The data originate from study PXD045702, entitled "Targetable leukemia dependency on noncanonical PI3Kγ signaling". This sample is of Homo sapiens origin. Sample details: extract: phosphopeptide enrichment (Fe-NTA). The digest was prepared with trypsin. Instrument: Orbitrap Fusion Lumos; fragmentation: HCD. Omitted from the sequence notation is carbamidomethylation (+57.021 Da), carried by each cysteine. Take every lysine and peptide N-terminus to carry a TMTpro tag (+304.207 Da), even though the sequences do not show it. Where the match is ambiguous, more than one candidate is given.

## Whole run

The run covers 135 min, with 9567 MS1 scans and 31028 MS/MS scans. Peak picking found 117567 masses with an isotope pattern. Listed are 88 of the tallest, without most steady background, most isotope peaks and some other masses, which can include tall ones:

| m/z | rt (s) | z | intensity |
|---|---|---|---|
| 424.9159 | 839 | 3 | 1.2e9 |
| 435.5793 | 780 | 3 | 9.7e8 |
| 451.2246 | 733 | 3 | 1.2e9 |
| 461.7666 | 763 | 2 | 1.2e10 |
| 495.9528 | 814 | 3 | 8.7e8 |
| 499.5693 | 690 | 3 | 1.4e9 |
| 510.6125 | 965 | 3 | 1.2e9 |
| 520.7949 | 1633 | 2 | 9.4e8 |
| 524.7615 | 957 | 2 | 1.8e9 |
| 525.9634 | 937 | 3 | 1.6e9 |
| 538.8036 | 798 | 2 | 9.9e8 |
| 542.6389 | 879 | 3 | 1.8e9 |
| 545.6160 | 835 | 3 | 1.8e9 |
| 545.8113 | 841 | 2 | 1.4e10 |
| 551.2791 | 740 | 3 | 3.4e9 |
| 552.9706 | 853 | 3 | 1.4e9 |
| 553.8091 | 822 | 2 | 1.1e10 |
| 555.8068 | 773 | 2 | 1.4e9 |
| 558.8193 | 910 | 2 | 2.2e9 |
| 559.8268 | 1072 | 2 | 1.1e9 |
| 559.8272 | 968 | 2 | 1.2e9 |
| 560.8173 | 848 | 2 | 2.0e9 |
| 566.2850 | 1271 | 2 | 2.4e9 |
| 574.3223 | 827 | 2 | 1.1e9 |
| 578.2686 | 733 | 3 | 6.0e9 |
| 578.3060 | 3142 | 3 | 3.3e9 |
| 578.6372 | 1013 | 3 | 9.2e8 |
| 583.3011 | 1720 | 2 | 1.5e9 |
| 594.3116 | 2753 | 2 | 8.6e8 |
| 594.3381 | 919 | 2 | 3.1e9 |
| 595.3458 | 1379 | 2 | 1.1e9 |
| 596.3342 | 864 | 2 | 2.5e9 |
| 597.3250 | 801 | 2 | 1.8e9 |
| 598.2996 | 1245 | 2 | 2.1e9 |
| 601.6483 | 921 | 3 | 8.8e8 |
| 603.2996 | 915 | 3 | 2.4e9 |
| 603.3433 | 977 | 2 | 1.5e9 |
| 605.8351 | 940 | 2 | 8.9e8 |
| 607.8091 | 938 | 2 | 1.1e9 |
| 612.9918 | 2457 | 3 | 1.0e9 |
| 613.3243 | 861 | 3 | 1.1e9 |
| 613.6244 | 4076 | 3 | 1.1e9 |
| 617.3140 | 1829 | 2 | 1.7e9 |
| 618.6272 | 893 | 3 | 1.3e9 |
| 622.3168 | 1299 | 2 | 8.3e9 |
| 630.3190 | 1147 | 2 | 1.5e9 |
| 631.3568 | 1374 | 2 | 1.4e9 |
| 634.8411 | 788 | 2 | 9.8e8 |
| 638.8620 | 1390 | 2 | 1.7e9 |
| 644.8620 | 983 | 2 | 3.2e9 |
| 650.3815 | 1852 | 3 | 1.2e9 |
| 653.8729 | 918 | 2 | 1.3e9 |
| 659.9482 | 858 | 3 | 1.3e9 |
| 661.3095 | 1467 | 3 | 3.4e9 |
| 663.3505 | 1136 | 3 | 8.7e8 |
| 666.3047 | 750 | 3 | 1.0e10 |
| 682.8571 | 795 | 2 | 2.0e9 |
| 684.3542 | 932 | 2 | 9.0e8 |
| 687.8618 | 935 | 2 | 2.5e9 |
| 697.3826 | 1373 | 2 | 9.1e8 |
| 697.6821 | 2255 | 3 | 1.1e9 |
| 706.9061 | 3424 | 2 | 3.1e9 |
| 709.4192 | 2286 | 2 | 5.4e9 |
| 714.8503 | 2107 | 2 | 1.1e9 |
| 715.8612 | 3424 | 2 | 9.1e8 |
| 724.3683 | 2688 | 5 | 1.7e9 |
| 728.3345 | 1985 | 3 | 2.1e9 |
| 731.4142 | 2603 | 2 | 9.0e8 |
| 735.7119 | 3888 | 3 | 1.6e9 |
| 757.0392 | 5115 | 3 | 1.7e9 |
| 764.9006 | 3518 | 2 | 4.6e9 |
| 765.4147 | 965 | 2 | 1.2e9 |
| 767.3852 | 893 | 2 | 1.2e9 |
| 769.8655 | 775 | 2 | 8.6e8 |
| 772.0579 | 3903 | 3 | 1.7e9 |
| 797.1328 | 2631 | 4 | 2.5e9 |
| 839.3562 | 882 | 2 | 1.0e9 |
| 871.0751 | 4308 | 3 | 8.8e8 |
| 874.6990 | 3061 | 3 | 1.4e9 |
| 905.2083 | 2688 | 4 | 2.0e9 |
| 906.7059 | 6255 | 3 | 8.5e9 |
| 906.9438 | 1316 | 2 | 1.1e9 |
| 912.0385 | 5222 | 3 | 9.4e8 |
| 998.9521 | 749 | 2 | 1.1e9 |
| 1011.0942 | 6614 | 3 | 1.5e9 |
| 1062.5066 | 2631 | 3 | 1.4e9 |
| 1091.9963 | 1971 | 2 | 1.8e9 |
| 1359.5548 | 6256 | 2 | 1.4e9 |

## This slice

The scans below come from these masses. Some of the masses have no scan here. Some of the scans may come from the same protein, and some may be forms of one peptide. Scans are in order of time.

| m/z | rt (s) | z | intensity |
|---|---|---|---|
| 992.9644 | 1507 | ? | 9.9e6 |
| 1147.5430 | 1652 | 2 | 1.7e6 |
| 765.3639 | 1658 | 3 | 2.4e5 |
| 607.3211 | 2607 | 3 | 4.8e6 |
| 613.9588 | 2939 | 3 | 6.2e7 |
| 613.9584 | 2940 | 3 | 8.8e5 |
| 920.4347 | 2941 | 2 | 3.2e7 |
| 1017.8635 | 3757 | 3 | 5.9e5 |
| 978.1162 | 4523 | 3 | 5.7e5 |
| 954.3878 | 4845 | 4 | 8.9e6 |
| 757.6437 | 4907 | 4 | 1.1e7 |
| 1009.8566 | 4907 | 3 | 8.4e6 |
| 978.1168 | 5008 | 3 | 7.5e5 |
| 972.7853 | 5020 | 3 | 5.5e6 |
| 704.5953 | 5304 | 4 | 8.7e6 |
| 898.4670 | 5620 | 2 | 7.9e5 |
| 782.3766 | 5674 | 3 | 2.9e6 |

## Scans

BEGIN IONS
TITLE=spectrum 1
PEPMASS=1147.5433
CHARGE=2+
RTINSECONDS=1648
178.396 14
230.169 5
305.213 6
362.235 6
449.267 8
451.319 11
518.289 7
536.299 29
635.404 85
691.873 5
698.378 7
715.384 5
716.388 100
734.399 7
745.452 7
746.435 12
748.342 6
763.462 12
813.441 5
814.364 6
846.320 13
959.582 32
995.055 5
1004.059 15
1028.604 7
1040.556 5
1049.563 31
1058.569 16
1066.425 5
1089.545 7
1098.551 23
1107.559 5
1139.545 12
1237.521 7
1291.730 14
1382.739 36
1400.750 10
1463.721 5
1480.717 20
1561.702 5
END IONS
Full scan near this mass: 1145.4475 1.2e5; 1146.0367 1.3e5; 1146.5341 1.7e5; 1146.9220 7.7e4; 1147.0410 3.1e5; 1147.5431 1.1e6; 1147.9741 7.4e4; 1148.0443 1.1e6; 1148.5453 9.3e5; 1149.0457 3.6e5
Likeliest peptide: GSSPT(ph)PPCS(ph)PVQPSK
Confidence in the match: 98%
Protein: Double-stranded RNA-binding protein Staufen homolog 2 (STAU2, Q9NUL3)
Annotated peaks: 305.21 = intact tag | 362.24 = b1 | 449.27 = b2 | 451.32 = y1 | 518.29 = b3-H2O | 536.30 = b3 | 635.40 = y3 | 691.87 = y10-H3PO4(2+) | 716.39 = b5-H3PO4 | 745.45 = y4-H2O | 746.44 = y4-NH3 | 763.46 = y4 | 813.44 = b6-H3PO4 | 814.36 = b5 | 959.58 = y6 | 1028.60 = y7-H3PO4 | 1098.55 = precursor-H3PO4(2+) | 1237.52 = b9-H3PO4 | 1382.74 = y10-H3PO4 | 1480.72 = y10 | 1561.70 = b12-H3PO4

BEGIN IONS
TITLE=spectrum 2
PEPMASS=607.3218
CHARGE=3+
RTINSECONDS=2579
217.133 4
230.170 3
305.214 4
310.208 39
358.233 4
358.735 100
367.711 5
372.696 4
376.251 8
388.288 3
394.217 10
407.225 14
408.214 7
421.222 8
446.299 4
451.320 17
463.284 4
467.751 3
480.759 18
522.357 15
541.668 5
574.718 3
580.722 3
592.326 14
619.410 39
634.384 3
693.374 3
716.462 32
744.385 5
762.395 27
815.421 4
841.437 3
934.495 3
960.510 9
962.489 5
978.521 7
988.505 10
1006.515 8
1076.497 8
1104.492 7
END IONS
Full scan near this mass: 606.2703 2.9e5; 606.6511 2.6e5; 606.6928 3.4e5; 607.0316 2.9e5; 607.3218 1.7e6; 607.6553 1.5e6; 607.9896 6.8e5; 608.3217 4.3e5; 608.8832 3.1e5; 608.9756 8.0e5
Likeliest peptide: ASETS(ph)PFPPAK
Confidence in the match: 98%
Protein: Protein CUSTOS (CUSTOS, Q96C57)
Annotated peaks: 305.21 = intact tag | 310.21 = y3(2+) | 358.74 = y4(2+) | 376.25 = b1 | 451.32 = y1 | 463.28 = b2 | 522.36 = y2 | 592.33 = b3 | 619.41 = y3 | 693.37 = b4 | 716.46 = y4 | 762.40 = b5-H3PO4 | 1006.52 = b7-H3PO4 | 1076.50 = a7 | 1104.49 = b7

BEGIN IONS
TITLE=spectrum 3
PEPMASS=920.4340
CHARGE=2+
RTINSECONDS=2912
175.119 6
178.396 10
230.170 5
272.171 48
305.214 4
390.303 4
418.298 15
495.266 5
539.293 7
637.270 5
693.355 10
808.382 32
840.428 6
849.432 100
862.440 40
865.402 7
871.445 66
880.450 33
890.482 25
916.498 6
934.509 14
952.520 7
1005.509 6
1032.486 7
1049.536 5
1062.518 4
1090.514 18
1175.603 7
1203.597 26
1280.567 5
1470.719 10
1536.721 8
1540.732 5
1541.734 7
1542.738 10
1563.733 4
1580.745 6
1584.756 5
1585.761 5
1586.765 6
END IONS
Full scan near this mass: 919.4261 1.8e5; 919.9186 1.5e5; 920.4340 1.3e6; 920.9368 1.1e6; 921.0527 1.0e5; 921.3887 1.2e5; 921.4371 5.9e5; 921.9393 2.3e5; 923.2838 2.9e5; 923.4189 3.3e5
Likeliest peptide: LCDDGPQLPTS(ph)PR
Confidence in the match: 95%
Protein: Vinexin (SORBS3, O60504)
Annotated peaks: 175.12 = y1 | 272.17 = y2 | 305.21 = intact tag | 390.30 = a1 | 418.30 = b1 | 539.29 = y5-H3PO4 | 637.27 = y5 | 693.36 = b3 | 808.38 = b4 | 865.40 = b5 | 871.45 = precursor-H3PO4(2+) | 934.51 = y9-H3PO4 | 1032.49 = y9 | 1049.54 = y10-H3PO4 | 1062.52 = a7 | 1090.51 = b7 | 1175.60 = a8 | 1203.60 = b8 | 1470.72 = b11-H3PO4

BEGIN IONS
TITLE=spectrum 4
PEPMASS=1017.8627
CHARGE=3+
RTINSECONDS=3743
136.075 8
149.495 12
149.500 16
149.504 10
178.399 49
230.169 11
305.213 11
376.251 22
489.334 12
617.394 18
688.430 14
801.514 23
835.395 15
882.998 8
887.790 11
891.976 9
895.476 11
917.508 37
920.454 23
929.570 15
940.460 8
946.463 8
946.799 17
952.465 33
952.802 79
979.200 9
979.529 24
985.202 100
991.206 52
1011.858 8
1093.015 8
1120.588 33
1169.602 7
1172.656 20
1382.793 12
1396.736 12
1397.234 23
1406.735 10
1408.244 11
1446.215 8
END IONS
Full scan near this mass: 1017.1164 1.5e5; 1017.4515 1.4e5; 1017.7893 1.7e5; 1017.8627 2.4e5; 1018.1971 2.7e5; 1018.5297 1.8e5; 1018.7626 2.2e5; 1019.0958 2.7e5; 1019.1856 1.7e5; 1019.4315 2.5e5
Likeliest peptide: ALQALQNEPIPERS(ph)PQNGESGK
Confidence in the match: 99%
Protein: Double-stranded RNA-binding protein Staufen homolog 2 (STAU2, Q9NUL3)
Annotated peaks: 305.21 = intact tag | 376.25 = b1 | 489.33 = b2 | 617.39 = b3 | 688.43 = b4 | 801.51 = b5 | 835.40 = y12(2+) | 883.00 = b13(2+) | 895.48 = y6 | 917.51 = b14-H3PO4(2+) | 929.57 = b6 | 940.46 = y14(2+) | 985.20 = precursor-H3PO4(3+) | 1011.86 = precursor-H2O(3+) | 1120.59 = y8 | 1172.66 = b8 | 1382.79 = b10

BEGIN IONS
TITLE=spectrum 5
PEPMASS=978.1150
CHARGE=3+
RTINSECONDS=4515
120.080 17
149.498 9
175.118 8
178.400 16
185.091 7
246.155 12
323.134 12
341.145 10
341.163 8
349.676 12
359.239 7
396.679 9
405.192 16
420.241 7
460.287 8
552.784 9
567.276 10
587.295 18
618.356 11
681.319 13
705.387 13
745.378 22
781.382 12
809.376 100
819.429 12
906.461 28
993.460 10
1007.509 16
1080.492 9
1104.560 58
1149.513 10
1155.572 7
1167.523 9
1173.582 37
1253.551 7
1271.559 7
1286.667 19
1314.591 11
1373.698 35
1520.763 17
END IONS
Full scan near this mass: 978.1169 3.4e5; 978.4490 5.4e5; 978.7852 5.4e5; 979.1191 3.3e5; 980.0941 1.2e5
Likeliest peptide: DM(ox)NQPSSSFFSIS(ph)PTSNSSATIAR
Confidence in the match: 99%
Protein: Double-stranded RNA-binding protein Staufen homolog 2 (STAU2, Q9NUL3)
Annotated peaks: 120.08 = Imm-F | 175.12 = y1 | 185.09 = int PS | 246.16 = y2 | 359.24 = y3 | 420.24 = b1 | 460.29 = y4 | 552.78 = y11(2+) | 567.28 = b2 | 587.30 = y12-H3PO4(2+) | 618.36 = y6 | 681.32 = b3 | 705.39 = y7 | 745.38 = b4-CH4SO | 781.38 = a4 | 809.38 = b4 | 819.43 = y8 | 906.46 = y9 | 993.46 = b6 | 1007.51 = y10 | 1080.49 = b7 | 1104.56 = y11 | 1149.51 = b8-H2O | 1167.52 = b8 | 1173.58 = y12-H3PO4 | 1253.55 = y12-H2O | 1271.56 = y12 | 1286.67 = y13-H3PO4 | 1314.59 = b9 | 1373.70 = y14-H3PO4 | 1520.76 = y15-H3PO4

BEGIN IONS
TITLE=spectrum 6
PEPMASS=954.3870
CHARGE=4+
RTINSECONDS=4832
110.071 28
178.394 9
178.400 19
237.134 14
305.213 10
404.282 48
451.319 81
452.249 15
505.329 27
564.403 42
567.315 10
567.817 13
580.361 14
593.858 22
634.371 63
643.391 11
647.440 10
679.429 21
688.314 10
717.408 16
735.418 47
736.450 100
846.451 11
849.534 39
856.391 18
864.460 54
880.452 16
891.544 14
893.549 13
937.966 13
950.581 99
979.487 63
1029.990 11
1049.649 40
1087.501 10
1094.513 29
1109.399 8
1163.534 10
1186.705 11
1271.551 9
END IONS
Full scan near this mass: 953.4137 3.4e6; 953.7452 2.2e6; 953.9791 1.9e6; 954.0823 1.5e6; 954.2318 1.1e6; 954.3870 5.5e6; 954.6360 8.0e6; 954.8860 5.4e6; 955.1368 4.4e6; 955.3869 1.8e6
Likeliest peptide: VTETEDDS(ph)DS(ph)DS(ph)DDDEDDVHVTIGDIK
Confidence in the match: 95%
Protein: Pre-mRNA 3'-end-processing factor FIP1 (FIP1L1, Q6UN15)
Annotated peaks: 110.07 = Imm-H | 237.13 = int VH | 305.21 = intact tag | 404.28 = b1 | 451.32 = y1 | 505.33 = b2 | 564.40 = y2 | 593.86 = y8(2+) | 634.37 = b3 | 643.39 = y9(2+) | 679.43 = y3 | 717.41 = b4-H2O | 735.42 = b4 | 736.45 = y4 | 846.45 = b5-H2O | 849.53 = y5 | 864.46 = b5 | 880.45 = y13(2+) | 937.97 = y14(2+) | 950.58 = y6 | 979.49 = b6 | 1029.99 = y16-H3PO4(2+) | 1049.65 = y7 | 1087.50 = y17-H3PO4(2+) | 1094.51 = b7 | 1163.53 = b8-H3PO4 | 1186.71 = y8

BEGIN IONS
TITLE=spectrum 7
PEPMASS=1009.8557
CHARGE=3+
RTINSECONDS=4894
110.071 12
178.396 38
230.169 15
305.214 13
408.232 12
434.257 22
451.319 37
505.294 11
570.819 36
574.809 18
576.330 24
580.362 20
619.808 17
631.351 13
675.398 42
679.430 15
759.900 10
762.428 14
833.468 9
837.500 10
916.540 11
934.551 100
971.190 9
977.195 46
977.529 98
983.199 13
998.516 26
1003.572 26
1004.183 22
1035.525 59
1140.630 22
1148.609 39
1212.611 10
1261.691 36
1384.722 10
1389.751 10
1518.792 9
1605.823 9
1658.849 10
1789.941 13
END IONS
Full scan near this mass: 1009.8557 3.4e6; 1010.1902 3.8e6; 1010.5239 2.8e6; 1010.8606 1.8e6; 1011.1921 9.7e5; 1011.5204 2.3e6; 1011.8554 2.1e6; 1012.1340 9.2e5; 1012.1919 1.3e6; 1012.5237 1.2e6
Likeliest peptide: EAAVSASDILQESAIHS(ph)PGTVEK
Confidence in the match: 99%
Protein: Protein CUSTOS (CUSTOS, Q96C57)
Annotated peaks: 110.07 = Imm-H | 305.21 = intact tag | 434.26 = b1 | 451.32 = y1 | 505.29 = b2 | 570.82 = y8-H3PO4(2+) | 576.33 = b3 | 580.36 = y2 | 619.81 = y8(2+) | 675.40 = b4 | 679.43 = y3 | 762.43 = b5 | 833.47 = b6 | 837.50 = y5 | 916.54 = y6-H2O | 934.55 = y6 | 977.20 = precursor-H3PO4(3+) | 977.53 = precursor-H3PO4(3+) isotope | 998.52 = b17-H3PO4(2+) | 1003.57 = y7-H3PO4 | 1004.18 = precursor-NH3(3+) | 1035.53 = b8 | 1140.63 = y8-H3PO4 | 1148.61 = b9 | 1261.69 = b10 | 1389.75 = b11 | 1518.79 = b12 | 1605.82 = b13 | 1658.85 = b14-H2O | 1789.94 = b15

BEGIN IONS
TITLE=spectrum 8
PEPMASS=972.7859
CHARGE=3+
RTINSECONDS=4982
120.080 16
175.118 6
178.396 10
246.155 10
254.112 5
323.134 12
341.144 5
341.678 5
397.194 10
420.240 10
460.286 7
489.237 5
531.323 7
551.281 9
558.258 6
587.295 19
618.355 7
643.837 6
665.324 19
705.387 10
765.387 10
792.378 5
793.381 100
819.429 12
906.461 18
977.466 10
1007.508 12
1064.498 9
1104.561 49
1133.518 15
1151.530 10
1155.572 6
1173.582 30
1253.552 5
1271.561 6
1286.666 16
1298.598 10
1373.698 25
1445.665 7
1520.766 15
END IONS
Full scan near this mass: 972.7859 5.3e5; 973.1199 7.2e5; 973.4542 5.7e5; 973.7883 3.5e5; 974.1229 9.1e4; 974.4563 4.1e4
Relative to scan 5, this peptide measures about 15.99 Da lighter. Shared peaks include scan 5's y4, y6, y7, y8, y9, y10, y11 and y12. Shifted by that mass: scan 5's b2 to 551.28, b3 to 665.32, b4 to 793.38, b6 to 977.47, b7 to 1064.50.
Likeliest peptide: DMNQPSSSFFSIS(ph)PTSNSSATIAR
Confidence in the match: 99%
Protein: Double-stranded RNA-binding protein Staufen homolog 2 (STAU2, Q9NUL3)
Annotated peaks: 120.08 = Imm-F | 175.12 = y1 | 246.16 = y2 | 420.24 = b1 | 460.29 = y4 | 531.32 = y5 | 551.28 = b2 | 587.30 = y12-H3PO4(2+) | 618.36 = y6 | 643.84 = y13-H3PO4(2+) | 665.32 = b3 | 705.39 = y7 | 765.39 = a4 | 793.38 = b4 | 819.43 = y8 | 906.46 = y9 | 977.47 = b6 | 1007.51 = y10 | 1064.50 = b7 | 1104.56 = y11 | 1133.52 = b8-H2O | 1151.53 = b8 | 1173.58 = y12-H3PO4 | 1253.55 = y12-H2O | 1271.56 = y12 | 1286.67 = y13-H3PO4 | 1298.60 = b9 | 1373.70 = y14-H3PO4 | 1445.67 = b10 | 1520.77 = y15-H3PO4

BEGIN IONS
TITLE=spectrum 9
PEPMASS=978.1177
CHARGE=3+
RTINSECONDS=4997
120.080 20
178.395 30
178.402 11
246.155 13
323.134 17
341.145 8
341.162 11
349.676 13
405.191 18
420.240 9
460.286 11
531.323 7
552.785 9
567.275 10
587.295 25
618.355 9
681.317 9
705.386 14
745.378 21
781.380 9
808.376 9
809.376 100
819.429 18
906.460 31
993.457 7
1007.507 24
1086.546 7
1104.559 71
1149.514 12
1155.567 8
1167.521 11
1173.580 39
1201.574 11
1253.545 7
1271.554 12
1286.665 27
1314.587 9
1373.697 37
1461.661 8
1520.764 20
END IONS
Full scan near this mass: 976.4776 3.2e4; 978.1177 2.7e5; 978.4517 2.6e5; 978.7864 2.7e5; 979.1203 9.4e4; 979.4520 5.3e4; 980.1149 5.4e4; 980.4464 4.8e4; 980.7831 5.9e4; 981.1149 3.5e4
The same precursor as scan 5, but 8 min later. Recurring here: scan 5's y6, y7, y8, y9, y10, y11, y11(2+) and y12.
Likeliest peptide: DM(ox)NQPSSSFFSIS(ph)PTSNSSATIAR
Confidence in the match: 99%
Protein: Double-stranded RNA-binding protein Staufen homolog 2 (STAU2, Q9NUL3)
Annotated peaks: 120.08 = Imm-F | 246.16 = y2 | 420.24 = b1 | 460.29 = y4 | 531.32 = y5 | 552.79 = y11(2+) | 567.28 = b2 | 587.30 = y12-H3PO4(2+) | 618.36 = y6 | 681.32 = b3 | 705.39 = y7 | 745.38 = b4-CH4SO | 781.38 = a4 | 809.38 = b4 | 819.43 = y8 | 906.46 = y9 | 993.46 = b6 | 1007.51 = y10 | 1086.55 = y11-H2O | 1104.56 = y11 | 1149.51 = b8-H2O | 1167.52 = b8 | 1173.58 = y12-H3PO4 | 1253.55 = y12-H2O | 1271.55 = y12 | 1286.67 = y13-H3PO4 | 1314.59 = b9 | 1373.70 = y14-H3PO4 | 1461.66 = b10 | 1520.76 = y15-H3PO4

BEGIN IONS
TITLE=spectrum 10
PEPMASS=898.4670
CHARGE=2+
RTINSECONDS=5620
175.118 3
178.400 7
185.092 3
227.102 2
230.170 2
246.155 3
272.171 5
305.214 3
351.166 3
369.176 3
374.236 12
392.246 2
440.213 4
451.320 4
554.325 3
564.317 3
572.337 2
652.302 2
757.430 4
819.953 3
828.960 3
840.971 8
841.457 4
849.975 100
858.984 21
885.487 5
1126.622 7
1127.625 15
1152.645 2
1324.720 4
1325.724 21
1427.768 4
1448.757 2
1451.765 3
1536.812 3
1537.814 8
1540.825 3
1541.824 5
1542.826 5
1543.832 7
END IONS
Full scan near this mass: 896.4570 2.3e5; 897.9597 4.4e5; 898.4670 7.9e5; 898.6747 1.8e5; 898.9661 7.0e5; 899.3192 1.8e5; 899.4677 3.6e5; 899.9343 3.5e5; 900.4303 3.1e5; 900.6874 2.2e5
Likeliest peptide: S(ph)PTPPLFSLPEAR
Confidence in the match: 90%
Protein: THO complex subunit 1 (THOC1, Q96FV9)
Annotated peaks: 175.12 = y1 | 246.16 = y2 | 305.21 = intact tag | 572.34 = b3-H3PO4 | 652.30 = b3-H2O | 1126.62 = y10 | 1324.72 = y12

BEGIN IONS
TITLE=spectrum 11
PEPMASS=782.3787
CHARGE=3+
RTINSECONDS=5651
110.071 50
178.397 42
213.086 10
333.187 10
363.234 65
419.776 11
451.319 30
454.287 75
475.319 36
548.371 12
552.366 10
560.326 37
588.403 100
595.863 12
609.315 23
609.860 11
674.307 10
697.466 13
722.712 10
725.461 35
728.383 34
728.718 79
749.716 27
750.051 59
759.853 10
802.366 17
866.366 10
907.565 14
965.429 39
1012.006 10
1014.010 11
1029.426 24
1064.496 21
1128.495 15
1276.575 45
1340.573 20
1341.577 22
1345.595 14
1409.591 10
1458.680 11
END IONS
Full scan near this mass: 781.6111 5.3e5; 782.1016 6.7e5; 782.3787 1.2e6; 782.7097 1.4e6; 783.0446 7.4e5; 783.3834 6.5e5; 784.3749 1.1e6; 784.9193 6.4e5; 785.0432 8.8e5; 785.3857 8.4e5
Likeliest peptide: GILHLS(ph)PDVYQEM(ox)EASR
Confidence in the match: 99%
Protein: Double-stranded RNA-binding protein Staufen homolog 2 (STAU2, Q9NUL3)
Annotated peaks: 110.07 = Imm-H | 213.09 = int PD | 333.19 = y3 | 363.23 = b4(2+) | 419.78 = b5(2+) | 454.29 = b6-H3PO4(2+) | 475.32 = b2 | 560.33 = b8-H3PO4(2+) | 588.40 = b3 | 609.32 = b8(2+) | 609.86 = b9-H3PO4(2+) | 674.31 = y6-CH4SO | 697.47 = a4 | 725.46 = b4 | 749.72 = precursor-H3PO4(3+) | 750.05 = precursor-H3PO4(3+) isotope | 802.37 = y7-CH4SO | 866.37 = y7 | 907.57 = b6-H3PO4 | 965.43 = y8-CH4SO | 1029.43 = y8 | 1064.50 = y9-CH4SO | 1128.50 = y9 | 1276.58 = y11-CH4SO | 1340.57 = y11 | 1341.58 = y11 isotope | 1409.59 = y12-H3PO4

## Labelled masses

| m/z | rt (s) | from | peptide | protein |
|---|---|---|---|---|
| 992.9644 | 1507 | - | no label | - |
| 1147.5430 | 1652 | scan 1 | GSSPT(ph)PPCS(ph)PVQPSK | STAU2 |
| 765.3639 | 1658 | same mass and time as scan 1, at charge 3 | GSSPT(ph)PPCS(ph)PVQPSK | STAU2 |
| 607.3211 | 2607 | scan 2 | ASETS(ph)PFPPAK | CUSTOS |
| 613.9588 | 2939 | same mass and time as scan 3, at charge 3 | LCDDGPQLPTS(ph)PR | SORBS3 |
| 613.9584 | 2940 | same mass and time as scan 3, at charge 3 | LCDDGPQLPTS(ph)PR | SORBS3 |
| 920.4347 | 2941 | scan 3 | LCDDGPQLPTS(ph)PR | SORBS3 |
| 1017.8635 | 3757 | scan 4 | ALQALQNEPIPERS(ph)PQNGESGK | STAU2 |
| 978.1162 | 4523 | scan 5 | DM(ox)NQPSSSFFSIS(ph)PTSNSSATIAR | STAU2 |
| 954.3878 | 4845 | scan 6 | VTETEDDS(ph)DS(ph)DS(ph)DDDEDDVHVTIGDIK | FIP1L1 |
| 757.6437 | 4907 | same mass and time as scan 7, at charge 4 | EAAVSASDILQESAIHS(ph)PGTVEK | CUSTOS |
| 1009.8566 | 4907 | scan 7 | EAAVSASDILQESAIHS(ph)PGTVEK | CUSTOS |
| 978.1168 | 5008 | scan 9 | DM(ox)NQPSSSFFSIS(ph)PTSNSSATIAR | STAU2 |
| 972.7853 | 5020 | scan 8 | DMNQPSSSFFSIS(ph)PTSNSSATIAR | STAU2 |
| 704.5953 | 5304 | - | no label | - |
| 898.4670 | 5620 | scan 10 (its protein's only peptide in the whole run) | S(ph)PTPPLFSLPEAR | THOC1 (rests on one peptide) |
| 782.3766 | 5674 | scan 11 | GILHLS(ph)PDVYQEM(ox)EASR | STAU2 |

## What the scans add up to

- Scans 1, 4, 5, 8, 9 and 11: 4 peptides of Double-stranded RNA-binding protein Staufen homolog 2 (STAU2, Q9NUL3). These scans cover residues 175-196, 411-427, 443-466 and 484-498 of its 570 residues.
- Scans 2 and 7: 2 peptides of Protein CUSTOS (CUSTOS, Q96C57). These scans cover residues 163-185 and 244-254 of its 262 residues.